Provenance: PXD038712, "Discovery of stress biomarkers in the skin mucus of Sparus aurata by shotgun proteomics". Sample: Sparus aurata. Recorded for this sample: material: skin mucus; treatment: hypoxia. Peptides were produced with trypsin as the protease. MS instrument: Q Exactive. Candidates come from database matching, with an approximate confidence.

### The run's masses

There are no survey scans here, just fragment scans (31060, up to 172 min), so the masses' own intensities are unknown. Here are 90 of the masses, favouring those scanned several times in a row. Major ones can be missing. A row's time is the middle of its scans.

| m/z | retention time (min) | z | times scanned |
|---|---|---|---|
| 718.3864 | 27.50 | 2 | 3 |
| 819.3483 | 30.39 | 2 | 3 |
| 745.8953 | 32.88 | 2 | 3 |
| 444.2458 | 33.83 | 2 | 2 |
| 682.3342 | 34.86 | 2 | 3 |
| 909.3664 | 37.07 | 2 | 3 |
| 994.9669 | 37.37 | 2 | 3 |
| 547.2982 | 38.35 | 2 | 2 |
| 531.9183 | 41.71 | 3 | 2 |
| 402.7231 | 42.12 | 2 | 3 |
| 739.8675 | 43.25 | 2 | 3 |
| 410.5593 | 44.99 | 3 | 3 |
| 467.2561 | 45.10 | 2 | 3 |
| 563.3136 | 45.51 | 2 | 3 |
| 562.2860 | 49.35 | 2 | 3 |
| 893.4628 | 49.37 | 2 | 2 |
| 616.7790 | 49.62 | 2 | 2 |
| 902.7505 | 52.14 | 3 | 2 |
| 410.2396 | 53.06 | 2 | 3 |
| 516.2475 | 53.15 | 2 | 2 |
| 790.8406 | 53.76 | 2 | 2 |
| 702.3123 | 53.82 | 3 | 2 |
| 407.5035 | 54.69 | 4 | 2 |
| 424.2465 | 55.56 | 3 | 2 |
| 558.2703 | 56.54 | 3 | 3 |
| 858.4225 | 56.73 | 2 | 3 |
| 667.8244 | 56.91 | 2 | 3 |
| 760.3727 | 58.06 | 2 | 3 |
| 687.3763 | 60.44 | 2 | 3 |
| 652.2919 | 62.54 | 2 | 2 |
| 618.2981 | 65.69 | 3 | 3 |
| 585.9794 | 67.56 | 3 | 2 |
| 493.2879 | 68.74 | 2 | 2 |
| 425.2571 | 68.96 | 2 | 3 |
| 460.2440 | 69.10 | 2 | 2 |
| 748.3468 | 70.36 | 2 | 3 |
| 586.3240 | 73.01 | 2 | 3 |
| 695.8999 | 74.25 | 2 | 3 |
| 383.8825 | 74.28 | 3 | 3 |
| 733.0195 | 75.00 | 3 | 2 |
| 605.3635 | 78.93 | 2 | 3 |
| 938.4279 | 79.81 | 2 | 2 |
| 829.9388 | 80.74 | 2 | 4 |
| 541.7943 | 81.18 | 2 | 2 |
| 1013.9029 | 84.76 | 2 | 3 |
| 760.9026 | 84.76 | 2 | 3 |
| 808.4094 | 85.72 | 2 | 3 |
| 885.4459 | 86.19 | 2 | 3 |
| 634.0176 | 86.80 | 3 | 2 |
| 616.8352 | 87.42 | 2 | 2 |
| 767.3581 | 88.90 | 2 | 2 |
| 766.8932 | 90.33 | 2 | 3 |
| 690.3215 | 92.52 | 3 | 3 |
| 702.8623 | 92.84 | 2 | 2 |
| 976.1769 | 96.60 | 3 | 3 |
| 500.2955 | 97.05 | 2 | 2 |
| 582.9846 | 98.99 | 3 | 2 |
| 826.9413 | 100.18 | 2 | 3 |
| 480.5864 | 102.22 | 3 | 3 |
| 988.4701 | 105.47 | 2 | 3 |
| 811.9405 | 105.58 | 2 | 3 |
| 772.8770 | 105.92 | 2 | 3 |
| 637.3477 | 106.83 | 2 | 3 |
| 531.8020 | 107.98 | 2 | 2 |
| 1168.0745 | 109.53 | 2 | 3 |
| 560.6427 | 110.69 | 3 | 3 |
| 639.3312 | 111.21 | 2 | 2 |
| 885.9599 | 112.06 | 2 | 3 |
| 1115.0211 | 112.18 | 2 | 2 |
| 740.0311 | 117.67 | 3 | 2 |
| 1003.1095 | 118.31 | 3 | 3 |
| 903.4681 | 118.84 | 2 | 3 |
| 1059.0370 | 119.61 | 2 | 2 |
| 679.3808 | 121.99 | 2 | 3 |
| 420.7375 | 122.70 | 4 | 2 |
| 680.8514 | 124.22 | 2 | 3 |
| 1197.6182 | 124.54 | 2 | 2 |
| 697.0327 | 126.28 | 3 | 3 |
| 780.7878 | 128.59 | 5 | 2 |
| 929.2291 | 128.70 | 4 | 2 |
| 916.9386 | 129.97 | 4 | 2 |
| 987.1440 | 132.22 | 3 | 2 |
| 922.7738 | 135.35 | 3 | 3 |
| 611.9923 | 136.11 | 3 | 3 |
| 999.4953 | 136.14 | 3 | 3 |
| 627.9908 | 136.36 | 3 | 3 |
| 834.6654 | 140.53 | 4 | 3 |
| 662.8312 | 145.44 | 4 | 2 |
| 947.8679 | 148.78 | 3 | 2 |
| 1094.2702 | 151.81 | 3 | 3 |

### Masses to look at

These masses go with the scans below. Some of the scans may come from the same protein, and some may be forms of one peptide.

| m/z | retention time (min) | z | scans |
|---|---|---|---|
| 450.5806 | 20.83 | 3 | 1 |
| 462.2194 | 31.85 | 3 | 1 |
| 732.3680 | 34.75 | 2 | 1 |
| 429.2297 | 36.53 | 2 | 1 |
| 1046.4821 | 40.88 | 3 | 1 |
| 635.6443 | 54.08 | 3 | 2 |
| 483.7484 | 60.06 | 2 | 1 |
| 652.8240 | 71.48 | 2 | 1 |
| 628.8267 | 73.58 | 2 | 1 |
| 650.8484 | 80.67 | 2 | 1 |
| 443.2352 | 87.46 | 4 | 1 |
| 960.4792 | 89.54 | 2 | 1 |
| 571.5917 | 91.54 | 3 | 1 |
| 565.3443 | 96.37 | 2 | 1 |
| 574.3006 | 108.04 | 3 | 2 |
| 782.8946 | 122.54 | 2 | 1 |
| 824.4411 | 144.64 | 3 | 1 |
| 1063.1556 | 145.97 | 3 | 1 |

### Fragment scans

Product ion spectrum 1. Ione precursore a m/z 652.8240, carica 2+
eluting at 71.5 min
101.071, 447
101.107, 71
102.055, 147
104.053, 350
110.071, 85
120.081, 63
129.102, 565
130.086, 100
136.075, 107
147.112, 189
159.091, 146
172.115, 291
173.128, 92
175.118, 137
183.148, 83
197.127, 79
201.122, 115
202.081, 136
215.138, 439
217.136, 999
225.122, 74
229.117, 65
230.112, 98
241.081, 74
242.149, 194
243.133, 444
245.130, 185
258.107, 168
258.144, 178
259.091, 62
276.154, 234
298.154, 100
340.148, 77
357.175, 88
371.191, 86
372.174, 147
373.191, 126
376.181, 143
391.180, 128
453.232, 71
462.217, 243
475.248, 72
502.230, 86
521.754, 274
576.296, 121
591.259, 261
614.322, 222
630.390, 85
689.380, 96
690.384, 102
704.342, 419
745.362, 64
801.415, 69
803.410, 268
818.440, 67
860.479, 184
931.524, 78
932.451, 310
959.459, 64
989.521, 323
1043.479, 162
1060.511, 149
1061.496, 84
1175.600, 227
First choice: MLQEVLEADEK
Conf.: 99%
Source protein: PDZ and LIM domain protein 2 (PDLIM2, A0A671U7W3)
Labelled peaks: 147.112 y1 +K, 276.154 y2 +E, 391.180 y3 +D, 462.217 y4 +A, 591.259 y5 +E, 704.342 y6 +L, 803.410 y7 +V, 932.451 y8 +E, 1060.511 y9 +Q, 245.130 b2 +ML, 373.191 b3 +Q, 502.230 b4 +E, 129.102 y1-H2O, 130.086 y1-NH3, 258.144 y2-H2O, 1043.479 y9-NH3, 521.754 y9-H2O^2, 217.136 a2, 201.122 int. EV-CO, 229.117 int. EV, 230.112 int. QE-CO, 242.149 int. LQ, 258.107 int. QE, 357.175 int. QEV, 371.191 int. LQE, 101.071 imm(Q), 101.107 imm(K), 102.055 imm(E), 104.053 imm(M)
Likely co-fragmented peptide: IEELQLTVNDK (2+), giving 243.133 b2, 372.174 b3, 376.181 y3, 475.248 y4, 576.296 y5, 689.380 y6

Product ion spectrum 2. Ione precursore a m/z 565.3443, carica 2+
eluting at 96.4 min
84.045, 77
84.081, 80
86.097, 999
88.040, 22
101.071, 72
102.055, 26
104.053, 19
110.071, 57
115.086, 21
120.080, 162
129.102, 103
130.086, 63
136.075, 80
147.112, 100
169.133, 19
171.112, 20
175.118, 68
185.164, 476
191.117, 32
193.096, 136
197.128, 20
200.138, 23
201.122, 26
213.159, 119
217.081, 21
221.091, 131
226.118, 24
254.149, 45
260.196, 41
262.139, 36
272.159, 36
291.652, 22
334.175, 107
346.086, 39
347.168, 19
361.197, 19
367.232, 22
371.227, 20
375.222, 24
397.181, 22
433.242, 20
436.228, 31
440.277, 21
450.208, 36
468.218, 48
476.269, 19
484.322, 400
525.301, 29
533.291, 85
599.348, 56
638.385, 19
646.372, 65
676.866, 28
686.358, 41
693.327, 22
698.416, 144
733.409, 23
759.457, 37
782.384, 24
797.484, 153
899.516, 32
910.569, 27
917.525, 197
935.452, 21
First choice: VIGTLLGTIDK
Conf.: 99%
Source protein: Eukaryotic translation initiation factor 3 subunit F (EIF3F, A0A671UPF0)
Labelled peaks: 147.112 y1 +K, 262.139 y2 +D, 375.222 y3 +I, 476.269 y4 +T, 533.291 y5 +G, 646.372 y6 +L, 759.457 y7 +L, 917.525 y9 +GT, 213.159 b2 +VI, 371.227 b4 +GT, 129.102 y1-H2O, 130.086 y1-NH3, 899.516 y9-H2O, 185.164 a2, 171.112 int. IG, 254.149 int. IGT-H2O, 272.159 int. IGT, 84.081 imm(K-NH3), 86.097 imm(L/I), 88.040 imm(D)
Likely co-fragmented peptide: GYIVVDPVLR (2+), giving 175.118 y1, 221.091 b2, 334.175 b3, 433.242 b4, 484.322 y4, 599.348 y5, 698.416 y6, 797.484 y7, 910.569 y8

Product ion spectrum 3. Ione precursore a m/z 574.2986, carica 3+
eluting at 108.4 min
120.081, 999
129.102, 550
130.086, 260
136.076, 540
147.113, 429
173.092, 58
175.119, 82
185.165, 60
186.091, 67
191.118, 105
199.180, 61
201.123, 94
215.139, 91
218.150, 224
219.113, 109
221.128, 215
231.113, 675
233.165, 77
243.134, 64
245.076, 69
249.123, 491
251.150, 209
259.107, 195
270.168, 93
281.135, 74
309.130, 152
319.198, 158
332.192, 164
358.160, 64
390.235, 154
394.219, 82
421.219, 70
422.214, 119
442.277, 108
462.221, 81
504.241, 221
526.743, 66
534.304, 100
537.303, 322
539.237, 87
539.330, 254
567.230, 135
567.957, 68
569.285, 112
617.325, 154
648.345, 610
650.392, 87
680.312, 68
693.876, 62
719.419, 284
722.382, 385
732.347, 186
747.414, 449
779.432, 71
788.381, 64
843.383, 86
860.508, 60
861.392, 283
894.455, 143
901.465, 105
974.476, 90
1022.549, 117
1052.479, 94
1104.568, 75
First choice: RYTLNVLEDLGDGQK
Conf.: 99%
Source protein: Plastin-3 (PLS3, A0A671X3I5)
Labelled peaks: 147.113 y1 +K, 332.192 y3 +GQ, 504.241 y5 +GD, 617.325 y6 +L, 732.347 y7 +D, 861.392 y8 +E, 974.476 y9 +L, 421.219 b3 +RYT, 534.304 b4 +L, 648.345 b5 +N, 747.414 b6 +V, 1104.568 b9 +LED, 129.102 y1-H2O, 130.086 y1-NH3, 843.383 y8-H2O, 719.419 a6, 358.160 int. LED, 136.076 imm(Y)

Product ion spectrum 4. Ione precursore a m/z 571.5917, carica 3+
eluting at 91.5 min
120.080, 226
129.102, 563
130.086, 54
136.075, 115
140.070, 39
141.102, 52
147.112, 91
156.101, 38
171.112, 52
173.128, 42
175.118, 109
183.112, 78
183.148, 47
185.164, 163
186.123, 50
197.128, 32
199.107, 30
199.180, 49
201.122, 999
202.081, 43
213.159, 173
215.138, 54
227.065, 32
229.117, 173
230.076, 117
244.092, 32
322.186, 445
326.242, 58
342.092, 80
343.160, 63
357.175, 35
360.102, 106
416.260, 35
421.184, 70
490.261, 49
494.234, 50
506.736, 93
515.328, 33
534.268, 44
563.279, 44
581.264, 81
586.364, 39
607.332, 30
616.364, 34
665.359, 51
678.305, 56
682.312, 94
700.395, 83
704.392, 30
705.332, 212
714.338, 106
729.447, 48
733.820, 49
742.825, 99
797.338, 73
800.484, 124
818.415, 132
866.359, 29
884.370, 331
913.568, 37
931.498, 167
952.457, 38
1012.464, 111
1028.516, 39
First choice: DLEDDIKSDTSGDFR
Conf.: 99%
Source protein: Annexin (ANXA1, A0A671W6F6)
Labelled peaks: 175.118 y1 +R, 322.186 y2 +F, 494.234 y4 +GD, 581.264 y5 +S, 682.312 y6 +T, 797.338 y7 +D, 884.370 y8 +S, 1012.464 y9 +K, 506.736 y9^2, 563.279 y10^2 +I, 678.305 y12^2 +DD, 742.825 y13^2 +E, 229.117 b2 +DL, 866.359 y8-H2O, 733.820 y13-H2O^2, 201.122 a2, 342.092 int. EDD-H2O, 360.102 int. EDD, 120.080 imm(F)
Likely co-fragmented peptide: LVLLGNIGC(cam)GK (2+), giving 147.112 y1, 213.159 b2, 326.242 b3, 421.184 y4, 534.268 y5, 705.332 y7, 818.415 y8, 931.498 y9

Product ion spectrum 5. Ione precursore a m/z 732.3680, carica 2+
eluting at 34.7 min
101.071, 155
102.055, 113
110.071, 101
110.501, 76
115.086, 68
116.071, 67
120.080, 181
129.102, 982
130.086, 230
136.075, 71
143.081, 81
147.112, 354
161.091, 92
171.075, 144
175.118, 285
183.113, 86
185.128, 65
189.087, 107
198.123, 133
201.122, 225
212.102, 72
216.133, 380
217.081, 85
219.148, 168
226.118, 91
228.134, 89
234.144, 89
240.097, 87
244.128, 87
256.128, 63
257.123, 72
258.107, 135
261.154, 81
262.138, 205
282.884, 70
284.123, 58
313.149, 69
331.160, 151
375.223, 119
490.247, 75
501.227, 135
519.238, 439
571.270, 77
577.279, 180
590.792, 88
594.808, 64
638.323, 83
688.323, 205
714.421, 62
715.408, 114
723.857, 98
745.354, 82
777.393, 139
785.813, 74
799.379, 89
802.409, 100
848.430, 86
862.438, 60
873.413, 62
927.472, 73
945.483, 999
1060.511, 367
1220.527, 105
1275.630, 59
First choice: STSKDPASLSDLDK
Conf.: 99%
Source protein: Cytosolic phospholipase A2 gamma-like (LOC115595921, A0A671V3Z8)
Labelled peaks: 147.112 y1 +K, 262.138 y2 +D, 375.223 y3 +L, 490.247 y4 +D, 577.279 y5 +S, 777.393 y7 +SL, 848.430 y8 +A, 945.483 y9 +P, 1060.511 y10 +D, 594.808 y11^2 +K, 1275.630 y12 +S, 638.323 y12^2, 189.087 b2 +ST, 519.238 b5 +SKD, 129.102 y1-H2O, 130.086 y1-NH3, 244.128 y2-H2O, 927.472 y9-H2O, 171.075 b2-H2O, 258.107 b3-H2O, 501.227 b5-H2O, 161.091 a2, 183.113 int. SL-H2O, 198.123 int. SK-H2O, 201.122 int. SL, 216.133 int. SK, 256.128 int. PAS, 284.123 int. DPA, 313.149 int. SKD-H2O, 331.160 int. SKD, 571.270 int. PASLSD

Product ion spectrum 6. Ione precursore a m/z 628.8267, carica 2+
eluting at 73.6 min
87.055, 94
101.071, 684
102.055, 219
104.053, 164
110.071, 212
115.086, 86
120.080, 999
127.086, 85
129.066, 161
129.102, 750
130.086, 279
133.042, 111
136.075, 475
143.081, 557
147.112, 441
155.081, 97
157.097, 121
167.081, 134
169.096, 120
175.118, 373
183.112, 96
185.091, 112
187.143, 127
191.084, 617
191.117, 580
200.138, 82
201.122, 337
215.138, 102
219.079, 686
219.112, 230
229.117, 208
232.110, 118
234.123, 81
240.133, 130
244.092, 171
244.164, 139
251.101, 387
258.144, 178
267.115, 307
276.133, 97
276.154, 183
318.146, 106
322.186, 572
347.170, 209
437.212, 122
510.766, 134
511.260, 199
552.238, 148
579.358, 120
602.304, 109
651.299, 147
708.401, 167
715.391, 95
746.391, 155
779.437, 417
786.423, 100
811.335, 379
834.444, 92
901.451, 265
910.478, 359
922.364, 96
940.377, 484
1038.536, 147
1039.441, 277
First choice: AFQMAEYLRK
Conf.: 99%
Source protein: Profilin (pfn2, A0A671Z4F9)
Labelled peaks: 147.112 y1 +K, 579.358 y4 +YLR, 708.401 y5 +E, 779.437 y6 +A, 910.478 y7 +M, 1038.536 y8 +Q, 219.112 b2 +AF, 347.170 b3 +Q, 129.102 y1-H2O, 130.086 y1-NH3, 510.766 y8-H2O^2, 511.260 y8-NH3^2, 191.117 a2, 101.071 imm(Q), 102.055 imm(E), 104.053 imm(M), 120.080 imm(F), 136.075 imm(Y)
Likely co-fragmented peptide: SMVEC(cam)VDDFR (2+), giving 175.118 y1, 219.079 b2, 318.146 b3, 322.186 y2, 437.212 y3, 552.238 y4, 811.335 y6, 940.377 y7, 1039.441 y8

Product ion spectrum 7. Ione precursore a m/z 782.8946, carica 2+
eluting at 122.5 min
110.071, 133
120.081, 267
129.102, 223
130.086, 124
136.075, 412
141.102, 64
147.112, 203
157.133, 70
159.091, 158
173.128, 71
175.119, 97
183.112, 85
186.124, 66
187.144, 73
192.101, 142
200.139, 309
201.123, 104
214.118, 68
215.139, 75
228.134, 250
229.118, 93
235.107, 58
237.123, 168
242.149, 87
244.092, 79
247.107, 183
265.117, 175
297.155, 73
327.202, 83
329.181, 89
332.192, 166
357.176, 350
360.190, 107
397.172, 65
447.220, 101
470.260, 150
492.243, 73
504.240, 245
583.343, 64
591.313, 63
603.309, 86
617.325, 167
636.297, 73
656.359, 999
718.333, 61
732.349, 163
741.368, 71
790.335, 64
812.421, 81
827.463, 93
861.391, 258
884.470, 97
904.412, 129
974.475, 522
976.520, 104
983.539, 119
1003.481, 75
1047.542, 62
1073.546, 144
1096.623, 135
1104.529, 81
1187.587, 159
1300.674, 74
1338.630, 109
Against scan 3, this peptide measures about 156.10 Da lighter. Recurring here: that scan's y1, y3, y5, y6, y7, y8 and y9. Moved by the same mass: scan 3's b3 to 265.117 (b2 here), b5 to 492.243 (b4 here), b6 to 591.313 (b5 here).
First choice: YTLNVLEDLGDGQK
Conf.: 99%
Source protein: Plastin-3 (PLS3, A0A671X3I5)
Labelled peaks: 147.112 y1 +K, 332.192 y3 +GQ, 447.220 y4 +D, 504.240 y5 +G, 617.325 y6 +L, 732.349 y7 +D, 861.391 y8 +E, 974.475 y9 +L, 1073.546 y10 +V, 1187.587 y11 +N, 1300.674 y12 +L, 265.117 b2 +YT, 492.243 b4 +LN, 591.313 b5 +V, 129.102 y1-H2O, 130.086 y1-NH3, 247.107 b2-H2O, 360.190 b3-H2O, 237.123 a2, 327.202 int. LNV, 329.181 int. TLN, 136.075 imm(Y)

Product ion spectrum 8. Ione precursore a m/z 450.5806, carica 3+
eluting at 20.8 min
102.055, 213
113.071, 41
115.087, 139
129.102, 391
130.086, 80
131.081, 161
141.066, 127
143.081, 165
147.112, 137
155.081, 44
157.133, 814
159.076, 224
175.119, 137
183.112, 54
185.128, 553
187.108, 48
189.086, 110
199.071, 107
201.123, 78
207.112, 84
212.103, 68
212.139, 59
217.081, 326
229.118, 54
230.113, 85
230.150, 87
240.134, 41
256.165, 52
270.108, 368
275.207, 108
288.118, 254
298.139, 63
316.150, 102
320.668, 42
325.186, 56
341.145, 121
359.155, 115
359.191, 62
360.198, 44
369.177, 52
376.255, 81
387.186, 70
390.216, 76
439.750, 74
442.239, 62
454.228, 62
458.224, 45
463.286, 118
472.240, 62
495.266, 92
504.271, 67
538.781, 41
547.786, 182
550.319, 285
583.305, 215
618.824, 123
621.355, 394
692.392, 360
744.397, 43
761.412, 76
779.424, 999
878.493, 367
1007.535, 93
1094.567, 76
First choice: LAASEVSAASSTKK
Conf.: 99%
Source protein: Echinoderm microtubule-associated protein-like 4 (LOC115597163, A0A671XS99)
Labelled peaks: 147.112 y1 +K, 275.207 y2 +K, 376.255 y3 +T, 463.286 y4 +S, 550.319 y5 +S, 621.355 y6 +A, 692.392 y7 +A, 779.424 y8 +S, 390.216 y8^2, 878.493 y9 +V, 439.750 y9^2, 1007.535 y10 +E, 504.271 y10^2, 1094.567 y11 +S, 547.786 y11^2, 583.305 y12^2 +A, 618.824 y13^2 +A, 185.128 b2 +LA, 256.165 b3 +A, 472.240 b5 +SE, 129.102 y1-H2O, 130.086 y1-NH3, 761.412 y8-H2O, 495.266 y10-H2O^2, 538.781 y11-H2O^2, 325.186 b4-H2O, 454.228 b5-H2O, 157.133 a2, 115.087 int. AA-CO, 131.081 int. AS-CO, 141.066 int. AS-H2O, 143.081 int. AA, 159.076 int. AS, 187.108 int. VS, 189.086 int. ST, 199.071 int. SE-H2O, 201.123 int. EV-CO, 212.103 int. AAS-H2O, 212.139 int. TK-H2O, 217.081 int. SE, 229.118 int. EV, 230.113 int. AAS, 230.150 int. TK, 270.108 int. ASE-H2O, 288.118 int. ASE, 298.139 int. SEV-H2O, 316.150 int. SEV, 359.155 int. AASE, 387.186 int. ASEV, 102.055 imm(E)

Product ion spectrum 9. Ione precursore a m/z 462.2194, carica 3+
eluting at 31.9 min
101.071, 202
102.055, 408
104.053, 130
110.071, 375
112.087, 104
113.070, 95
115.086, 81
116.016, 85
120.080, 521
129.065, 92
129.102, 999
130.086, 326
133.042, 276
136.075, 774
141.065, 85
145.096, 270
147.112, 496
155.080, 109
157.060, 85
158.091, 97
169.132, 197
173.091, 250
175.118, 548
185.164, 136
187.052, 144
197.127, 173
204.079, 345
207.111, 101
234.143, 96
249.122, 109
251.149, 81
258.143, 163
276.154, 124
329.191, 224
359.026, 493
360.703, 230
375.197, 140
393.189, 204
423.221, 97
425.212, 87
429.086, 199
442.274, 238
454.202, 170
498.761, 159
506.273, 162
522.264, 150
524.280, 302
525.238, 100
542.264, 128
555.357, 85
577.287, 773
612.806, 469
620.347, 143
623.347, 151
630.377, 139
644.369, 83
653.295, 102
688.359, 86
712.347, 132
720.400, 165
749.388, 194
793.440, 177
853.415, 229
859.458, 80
First choice: C(cam)AGSRPAYFAER
Conf.: 99%
Source protein: Annexin (ANXA1, A0A671W6F6)
Labelled peaks: 175.118 y1 +R, 375.197 y3 +AE, 522.264 y4 +F, 853.415 y7 +PAY, 577.287 y10^2 +GSR, 612.806 y11^2 +A, 158.091 y1-NH3, 133.042 a1, 204.079 a2, 102.055 imm(E), 112.087 imm(R-NH3), 120.080 imm(F), 136.075 imm(Y)

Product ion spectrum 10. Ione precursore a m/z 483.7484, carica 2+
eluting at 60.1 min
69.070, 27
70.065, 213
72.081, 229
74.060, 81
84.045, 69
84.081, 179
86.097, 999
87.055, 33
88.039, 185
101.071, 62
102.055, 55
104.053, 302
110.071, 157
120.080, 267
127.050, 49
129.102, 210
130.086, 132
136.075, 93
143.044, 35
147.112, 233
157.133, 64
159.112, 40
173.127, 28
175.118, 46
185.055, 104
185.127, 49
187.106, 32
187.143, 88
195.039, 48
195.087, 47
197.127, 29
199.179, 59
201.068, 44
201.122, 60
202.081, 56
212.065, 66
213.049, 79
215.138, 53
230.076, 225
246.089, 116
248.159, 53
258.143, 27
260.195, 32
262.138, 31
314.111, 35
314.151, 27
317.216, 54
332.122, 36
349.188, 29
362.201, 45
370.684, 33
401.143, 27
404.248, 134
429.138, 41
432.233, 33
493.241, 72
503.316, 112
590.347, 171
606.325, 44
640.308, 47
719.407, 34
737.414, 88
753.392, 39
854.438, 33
First choice: DNFSVSGLK
Conf.: 99%
Source protein: UV excision repair protein RAD23 (RAD23B, A0A671VE17)
Labelled peaks: 147.112 y1 +K, 260.195 y2 +L, 317.216 y3 +G, 404.248 y4 +S, 503.316 y5 +V, 590.347 y6 +S, 737.414 y7 +F, 230.076 b2 +DN, 129.102 y1-H2O, 130.086 y1-NH3, 719.407 y7-H2O, 212.065 b2-H2O, 213.049 b2-NH3, 88.039 a1, 202.081 a2, 159.112 int. SV-CO, 187.106 int. SV, 258.143 int. SGL, 72.081 imm(V), 84.081 imm(K-NH3), 86.097 imm(L/I), 87.055 imm(N), 120.080 imm(F)

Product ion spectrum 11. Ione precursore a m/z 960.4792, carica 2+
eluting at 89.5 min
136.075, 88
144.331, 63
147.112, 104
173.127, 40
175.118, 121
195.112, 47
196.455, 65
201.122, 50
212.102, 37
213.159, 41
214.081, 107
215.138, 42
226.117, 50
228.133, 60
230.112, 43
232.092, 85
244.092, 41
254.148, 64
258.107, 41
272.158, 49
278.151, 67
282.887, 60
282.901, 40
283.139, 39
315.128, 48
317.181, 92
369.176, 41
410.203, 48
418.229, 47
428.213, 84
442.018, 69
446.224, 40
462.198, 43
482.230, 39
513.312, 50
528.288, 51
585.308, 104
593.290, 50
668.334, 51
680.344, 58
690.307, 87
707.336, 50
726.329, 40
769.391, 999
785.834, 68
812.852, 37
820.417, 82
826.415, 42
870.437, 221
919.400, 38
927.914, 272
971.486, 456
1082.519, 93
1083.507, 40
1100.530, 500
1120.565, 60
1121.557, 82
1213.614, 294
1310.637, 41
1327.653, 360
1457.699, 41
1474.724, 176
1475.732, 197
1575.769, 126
First choice: SSGLTFNLETTPSGPQQR
Conf.: 99%
Source protein: Protein scribble homolog (SCRIB, A0A671XTK5)
Labelled peaks: 175.118 y1 +R, 528.288 y4 +PQQ, 585.308 y5 +G, 769.391 y7 +PS, 870.437 y8 +T, 971.486 y9 +T, 1100.530 y10 +E, 1213.614 y11 +L, 1327.653 y12 +N, 1474.724 y13 +F, 1575.769 y14 +T, 232.092 b3 +SSG, 446.224 b5 +LT, 593.290 b6 +F, 707.336 b7 +N, 820.417 b8 +L, 1082.519 y10-H2O, 1083.507 y10-NH3, 1310.637 y12-NH3, 1457.699 y13-NH3, 214.081 b3-H2O, 428.213 b5-H2O, 690.307 b7-NH3, 418.229 a5, 215.138 int. LT, 226.117 int. PQ, 228.133 int. NL, 254.148 int. GLT-H2O, 272.158 int. GLT, 283.139 int. GPQ, 1475.732 y13 M+1

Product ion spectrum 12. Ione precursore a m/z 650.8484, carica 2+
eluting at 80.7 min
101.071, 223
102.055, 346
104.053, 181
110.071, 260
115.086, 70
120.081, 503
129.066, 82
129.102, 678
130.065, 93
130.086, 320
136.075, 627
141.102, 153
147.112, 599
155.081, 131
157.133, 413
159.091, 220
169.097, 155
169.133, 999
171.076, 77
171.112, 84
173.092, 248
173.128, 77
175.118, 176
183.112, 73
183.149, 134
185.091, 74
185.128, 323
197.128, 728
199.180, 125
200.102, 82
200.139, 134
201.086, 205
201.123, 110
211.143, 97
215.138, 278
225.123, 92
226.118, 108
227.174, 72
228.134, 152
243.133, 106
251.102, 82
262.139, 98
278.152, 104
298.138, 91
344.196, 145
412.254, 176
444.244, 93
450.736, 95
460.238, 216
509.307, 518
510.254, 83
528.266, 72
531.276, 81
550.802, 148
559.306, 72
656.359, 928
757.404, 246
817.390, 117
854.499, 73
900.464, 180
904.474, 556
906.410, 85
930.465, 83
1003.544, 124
First choice: AEPVFTPPSIDK
Conf.: 90%
Source protein: Echinoderm microtubule-associated protein-like 4 (LOC115597163, A0A671XS99)
Labelled peaks: 147.112 y1 +K, 262.139 y2 +D, 559.306 y5 +PSI, 656.359 y6 +P, 757.404 y7 +T, 904.474 y8 +F, 1003.544 y9 +V, 550.802 y10^2 +P, 201.086 b2 +AE, 298.138 b3 +P, 129.102 y1-H2O, 130.086 y1-NH3, 444.244 y4-H2O, 173.092 a2, 344.196 int. PVF, 510.254 int. PPSID, 102.055 imm(E), 120.081 imm(F)

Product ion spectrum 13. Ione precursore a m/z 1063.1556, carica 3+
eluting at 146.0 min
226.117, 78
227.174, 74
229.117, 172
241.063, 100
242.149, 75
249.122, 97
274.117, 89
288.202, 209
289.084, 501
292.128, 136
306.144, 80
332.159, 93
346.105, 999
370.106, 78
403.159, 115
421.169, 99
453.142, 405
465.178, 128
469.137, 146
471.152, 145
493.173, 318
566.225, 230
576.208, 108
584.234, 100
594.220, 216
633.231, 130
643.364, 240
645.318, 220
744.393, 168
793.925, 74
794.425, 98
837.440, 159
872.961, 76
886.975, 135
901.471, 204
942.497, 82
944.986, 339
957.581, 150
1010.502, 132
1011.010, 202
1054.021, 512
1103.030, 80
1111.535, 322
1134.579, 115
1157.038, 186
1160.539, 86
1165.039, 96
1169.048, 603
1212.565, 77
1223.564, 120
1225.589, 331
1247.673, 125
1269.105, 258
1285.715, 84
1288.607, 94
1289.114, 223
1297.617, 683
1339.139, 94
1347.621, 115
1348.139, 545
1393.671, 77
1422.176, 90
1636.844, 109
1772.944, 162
First choice: (ac)-MDGFTGSLDDSMSGASVSDVNDRLSALELR
Conf.: 99%
Source protein: Echinoderm microtubule-associated protein-like 4 (LOC115597163, A0A671XS99)
Labelled peaks: 288.202 y2 +LR, 957.581 y8, 1285.715 y11 +VND, 643.364 y11^2, 744.393 y13^2 +SD, 793.925 y14^2 +V, 837.440 y15^2 +S, 872.961 y16^2 +A, 901.471 y17^2 +G, 944.986 y18^2 +S, 1010.502 y19^2 +M, 1054.021 y20^2 +S, 1111.535 y21^2 +D, 1169.048 y22^2 +D, 1225.589 y23^2 +L, 1269.105 y24^2 +S, 1297.617 y25^2 +G, 1348.139 y26^2 +T, 289.084 b2 +(ac)-MD, 346.105 b3 +G, 493.173 b4 +F, 594.220 b5 +T, 1103.030 y21-NH3^2, 1160.539 y22-NH3^2, 1288.607 y25-H2O^2, 1289.114 y25-NH3^2, 1339.139 y26-H2O^2, 576.208 b5-H2O, 633.231 b6-H2O, 465.178 a4, 566.225 a5, 229.117 int. LD, 249.122 int. FT, 306.144 int. GFT, 421.169 int. DGFT, 794.425 y14^2 M+1, 1011.010 y19^2 M+1

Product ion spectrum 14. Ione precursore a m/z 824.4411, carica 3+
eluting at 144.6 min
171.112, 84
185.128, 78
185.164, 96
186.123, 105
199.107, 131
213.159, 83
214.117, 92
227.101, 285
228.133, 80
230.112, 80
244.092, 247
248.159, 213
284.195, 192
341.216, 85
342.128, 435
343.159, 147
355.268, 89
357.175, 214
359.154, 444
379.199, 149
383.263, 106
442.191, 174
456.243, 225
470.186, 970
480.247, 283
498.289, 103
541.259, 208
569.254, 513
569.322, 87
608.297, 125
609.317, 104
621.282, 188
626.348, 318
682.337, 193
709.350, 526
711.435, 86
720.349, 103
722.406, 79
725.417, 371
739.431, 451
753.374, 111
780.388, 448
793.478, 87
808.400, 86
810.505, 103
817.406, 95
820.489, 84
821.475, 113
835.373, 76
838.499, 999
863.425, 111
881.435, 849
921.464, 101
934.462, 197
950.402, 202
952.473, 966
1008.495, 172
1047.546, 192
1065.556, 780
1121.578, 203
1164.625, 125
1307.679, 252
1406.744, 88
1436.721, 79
First choice: IGLVDQLVPEDQVLATATQTMTK
Conf.: 99%
Source protein: Enoyl-CoA delta isomerase 1, mitochondrial (ECI1, A0A671XLA6)
Labelled peaks: 248.159 y2 +TK, 379.199 y3 +M, 480.247 y4 +T, 709.350 y6 +TQ, 780.388 y7 +A, 881.435 y8 +T, 952.473 y9 +A, 1065.556 y10 +L, 1164.625 y11 +V, 817.406 y15^2, 171.112 b2 +IG, 284.195 b3 +L, 383.263 b4 +V, 498.289 b5 +D, 626.348 b6 +Q, 739.431 b7 +L, 838.499 b8 +V, 1307.679 b12, 1406.744 b13 +V, 863.425 y8-H2O, 934.462 y9-H2O, 1047.546 y10-H2O, 808.400 y15-H2O^2, 609.317 b6-NH3, 722.406 b7-NH3, 820.489 b8-H2O, 821.475 b8-NH3, 355.268 a4, 711.435 a7, 810.505 a8, 185.128 int. LA, 185.164 int. LV-CO, 199.107 int. PE-CO, 213.159 int. LV, 227.101 int. PE, 228.133 int. QV, 230.112 int. TQ, 244.092 int. DQ, 341.216 int. QLV, 342.128 int. PED, 343.159 int. VDQ, 357.175 int. DQL, 456.243 int. LVDQ, 470.186 int. PEDQ, 569.254 int. PEDQV, 682.337 int. PEDQVL

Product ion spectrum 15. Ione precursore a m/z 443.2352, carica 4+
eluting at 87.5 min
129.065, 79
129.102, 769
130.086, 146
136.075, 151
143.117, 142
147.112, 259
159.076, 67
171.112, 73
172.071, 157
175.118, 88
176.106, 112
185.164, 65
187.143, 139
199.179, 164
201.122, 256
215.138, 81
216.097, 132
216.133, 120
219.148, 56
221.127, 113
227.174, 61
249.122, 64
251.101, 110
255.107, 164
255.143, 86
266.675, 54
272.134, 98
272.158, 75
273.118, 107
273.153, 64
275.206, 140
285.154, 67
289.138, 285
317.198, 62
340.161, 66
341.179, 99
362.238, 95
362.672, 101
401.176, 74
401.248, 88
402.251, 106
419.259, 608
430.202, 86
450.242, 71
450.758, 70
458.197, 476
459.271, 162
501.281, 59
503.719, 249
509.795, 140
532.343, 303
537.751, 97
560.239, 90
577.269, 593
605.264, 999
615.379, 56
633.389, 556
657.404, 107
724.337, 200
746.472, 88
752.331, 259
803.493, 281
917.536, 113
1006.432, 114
First choice: DREGFFTNGLTLGSKK
Conf.: 99%
Source protein: Profilin (pfn2, A0A671Z4F9)
Labelled peaks: 147.112 y1 +K, 275.206 y2 +K, 362.238 y3 +S, 419.259 y4 +G, 532.343 y5 +L, 266.675 y5^2, 633.389 y6 +T, 317.198 y6^2, 746.472 y7 +L, 803.493 y8 +G, 402.251 y8^2, 917.536 y9 +N, 459.271 y9^2, 509.795 y10^2 +T, 272.134 b2 +DR, 401.176 b3 +E, 458.197 b4 +G, 605.264 b5 +F, 752.331 b6 +F, 129.102 y1-H2O, 130.086 y1-NH3, 401.248 y4-H2O, 615.379 y6-H2O, 450.758 y9-NH3^2, 501.281 y10-NH3^2, 255.107 b2-NH3, 1006.432 b9-H2O, 503.719 b9-H2O^2, 430.202 a4, 577.269 a5, 724.337 a6, 143.117 int. GL-CO, 171.112 int. GL, 172.071 int. NG, 187.143 int. LT-CO, 215.138 int. LT, 216.097 int. TN, 216.133 int. SK, 221.127 int. FT-CO, 249.122 int. FT, 255.143 int. GSK-H2O, 272.158 int. GLT, 273.118 int. TNG, 273.153 int. GSK, 285.154 int. NGL

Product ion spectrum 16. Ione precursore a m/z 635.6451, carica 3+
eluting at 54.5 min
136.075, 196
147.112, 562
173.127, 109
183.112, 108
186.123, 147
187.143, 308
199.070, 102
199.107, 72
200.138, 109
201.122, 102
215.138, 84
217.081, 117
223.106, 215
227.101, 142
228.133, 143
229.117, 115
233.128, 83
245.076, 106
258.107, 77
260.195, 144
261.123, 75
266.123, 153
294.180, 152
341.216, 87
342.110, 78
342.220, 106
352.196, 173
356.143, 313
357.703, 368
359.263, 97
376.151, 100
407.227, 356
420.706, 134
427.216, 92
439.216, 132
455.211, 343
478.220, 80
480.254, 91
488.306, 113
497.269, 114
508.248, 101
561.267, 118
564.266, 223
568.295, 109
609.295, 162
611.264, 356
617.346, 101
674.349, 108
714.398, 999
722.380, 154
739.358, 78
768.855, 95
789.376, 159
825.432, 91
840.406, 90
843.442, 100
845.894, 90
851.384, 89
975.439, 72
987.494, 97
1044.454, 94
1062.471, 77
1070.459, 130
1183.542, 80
First choice: TLHQEILDDTKGDYEK
Conf.: 99%
Source protein: Annexin (ANXA1, A0A671W6F6)
Labelled peaks: 147.112 y1 +K, 439.216 y3 +YE, 611.264 y5 +GD, 739.358 y6 +K, 840.406 y7 +T, 420.706 y7^2, 478.220 y8^2 +D, 1070.459 y9 +D, 1183.542 y10 +L, 845.894 y14^2, 564.266 y14^3, 215.138 b2 +TL, 352.196 b3 +H, 480.254 b4 +Q, 609.295 b5 +E, 722.380 b6 +I, 768.855 y13-NH3^2, 187.143 a2, 508.248 int. LHQE, 136.075 imm(Y)
Likely co-fragmented peptide: GKVEM(ox)IDEGSEPEEVIK (3+), giving 186.123 b2, 260.195 y2, 359.263 y3, 488.306 y4, 561.267 b5, 617.346 y5, 674.349 b6, 714.398 y6, 789.376 b7, 843.442 y7, 975.439 b9, 987.494 y9, 1062.471 b10

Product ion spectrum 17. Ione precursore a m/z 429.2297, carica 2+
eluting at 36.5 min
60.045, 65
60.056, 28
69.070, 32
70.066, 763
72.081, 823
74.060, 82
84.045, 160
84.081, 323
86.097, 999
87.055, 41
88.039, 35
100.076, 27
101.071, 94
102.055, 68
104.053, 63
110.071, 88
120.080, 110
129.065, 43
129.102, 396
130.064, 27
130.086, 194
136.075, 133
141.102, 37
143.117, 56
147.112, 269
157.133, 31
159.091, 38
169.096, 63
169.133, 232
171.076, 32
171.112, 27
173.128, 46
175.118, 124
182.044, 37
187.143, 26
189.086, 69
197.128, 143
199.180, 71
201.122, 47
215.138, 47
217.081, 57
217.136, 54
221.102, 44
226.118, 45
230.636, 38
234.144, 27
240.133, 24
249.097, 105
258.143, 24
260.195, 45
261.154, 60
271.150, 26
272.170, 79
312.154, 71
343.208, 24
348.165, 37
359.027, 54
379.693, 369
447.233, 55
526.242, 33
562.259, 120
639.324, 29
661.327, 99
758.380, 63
First choice: VPVDWNK
Conf.: 99%
Source protein: Plastin-3 (PLS3, A0A671X3I5)
Labelled peaks: 147.112 y1 +K, 261.154 y2 +N, 447.233 y3 +W, 562.259 y4 +D, 661.327 y5 +V, 758.380 y6 +P, 379.693 y6^2, 197.128 b2 +VP, 129.102 y1-H2O, 130.086 y1-NH3, 169.133 a2, 312.154 int. PVD, 70.066 imm(P), 72.081 imm(V), 84.081 imm(K-NH3), 87.055 imm(N), 88.039 imm(D), 159.091 imm(W)

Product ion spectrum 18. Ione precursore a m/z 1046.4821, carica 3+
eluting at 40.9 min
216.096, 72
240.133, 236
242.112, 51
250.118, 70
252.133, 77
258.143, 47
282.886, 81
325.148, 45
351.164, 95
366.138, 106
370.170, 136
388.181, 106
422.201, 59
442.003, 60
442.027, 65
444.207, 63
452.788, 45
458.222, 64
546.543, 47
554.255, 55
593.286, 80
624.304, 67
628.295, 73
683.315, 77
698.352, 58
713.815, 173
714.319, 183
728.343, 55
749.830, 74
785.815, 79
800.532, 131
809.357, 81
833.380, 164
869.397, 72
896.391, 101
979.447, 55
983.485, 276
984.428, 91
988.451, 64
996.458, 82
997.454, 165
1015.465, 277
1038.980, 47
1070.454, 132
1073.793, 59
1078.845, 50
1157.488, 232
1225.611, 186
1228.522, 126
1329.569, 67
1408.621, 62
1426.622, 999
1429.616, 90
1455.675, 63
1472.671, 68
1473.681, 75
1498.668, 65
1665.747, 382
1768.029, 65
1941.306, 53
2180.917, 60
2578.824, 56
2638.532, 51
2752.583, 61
First choice: TASQPSPTSSAPSTTAPAAPTASSSSSETSTER
Conf.: 90%
Source protein: UV excision repair protein RAD23 (RAD23B, A0A671VE17)
Labelled peaks: 593.286 y5, 809.357 y7 +SE, 896.391 y8 +S, 1070.454 y10 +SS, 1157.488 y11 +S, 1228.522 y12 +A, 1329.569 y13 +T, 1426.622 y14 +P, 713.815 y14^2, 1665.747 y17 +PAA, 833.380 y17^2, 388.181 b4, 1015.465 b11, 1472.671 b16, 1408.621 y14-H2O, 242.112 b3-H2O, 370.170 b4-H2O, 554.255 b6-H2O, 997.454 b11-H2O, 216.096 int. SQ, 240.133 int. APA, 444.207 int. PTSSA, 458.222 int. PSTTA, 714.319 y14^2 M+1, 1473.681 b16 M+1

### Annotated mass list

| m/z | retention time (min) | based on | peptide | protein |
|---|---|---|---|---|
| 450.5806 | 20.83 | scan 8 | LAASEVSAASSTKK | Echinoderm microtubule-associated protein-like 4 (A0A671XS99) |
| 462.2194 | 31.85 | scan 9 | C(cam)AGSRPAYFAER | ANXA1 |
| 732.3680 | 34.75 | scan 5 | STSKDPASLSDLDK | Cytosolic phospholipase A2 gamma-like (A0A671V3Z8) |
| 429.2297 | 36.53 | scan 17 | VPVDWNK | PLS3 |
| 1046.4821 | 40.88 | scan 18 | TASQPSPTSSAPSTTAPAAPTASSSSSETSTER | RAD23B |
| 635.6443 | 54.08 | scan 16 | TLHQEILDDTKGDYEK | ANXA1 |
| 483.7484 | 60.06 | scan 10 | DNFSVSGLK | RAD23B |
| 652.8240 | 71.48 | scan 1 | MLQEVLEADEK | PDLIM2 |
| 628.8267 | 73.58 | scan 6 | AFQMAEYLRK | pfn2 |
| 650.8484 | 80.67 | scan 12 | AEPVFTPPSIDK | Echinoderm microtubule-associated protein-like 4 (A0A671XS99) |
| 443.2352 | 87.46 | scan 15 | DREGFFTNGLTLGSKK | pfn2 |
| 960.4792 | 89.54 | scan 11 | SSGLTFNLETTPSGPQQR | SCRIB |
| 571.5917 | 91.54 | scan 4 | DLEDDIKSDTSGDFR | ANXA1 |
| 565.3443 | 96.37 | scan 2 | VIGTLLGTIDK | EIF3F |
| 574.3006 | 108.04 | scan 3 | RYTLNVLEDLGDGQK | PLS3 |
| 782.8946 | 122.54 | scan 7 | YTLNVLEDLGDGQK | PLS3 |
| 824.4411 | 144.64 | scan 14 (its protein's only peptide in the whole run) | IGLVDQLVPEDQVLATATQTMTK | ECI1 (rests on one peptide) |
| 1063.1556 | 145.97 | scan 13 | (ac)-MDGFTGSLDDSMSGASVSDVNDRLSALELR | Echinoderm microtubule-associated protein-like 4 (A0A671XS99) |

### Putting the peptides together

- Scans 3, 7 and 17: 3 peptides of Plastin-3 (PLS3, A0A671X3I5). These scans cover residues 437-443 and 503-517 of its 630 residues.
- Scans 4, 9 and 16: 3 peptides of Annexin (ANXA1, A0A671W6F6). These scans cover residues 189-203, 294-305 and 346-361 of its 370 residues.
- Scans 6 and 15: 2 peptides of Profilin (pfn2, A0A671Z4F9). These scans cover residues 54-69 and 127-136 of its 139 residues.
- Scans 8, 12 and 13: 3 peptides of Echinoderm microtubule-associated protein-like 4 (LOC115597163, A0A671XS99). These scans cover residues 1-30, 52-65 and 907-918 of its 997 residues.
- Scans 10 and 18: 2 peptides of UV excision repair protein RAD23 (RAD23B, A0A671VE17). These scans cover residues 37-45 and 79-111 of its 378 residues.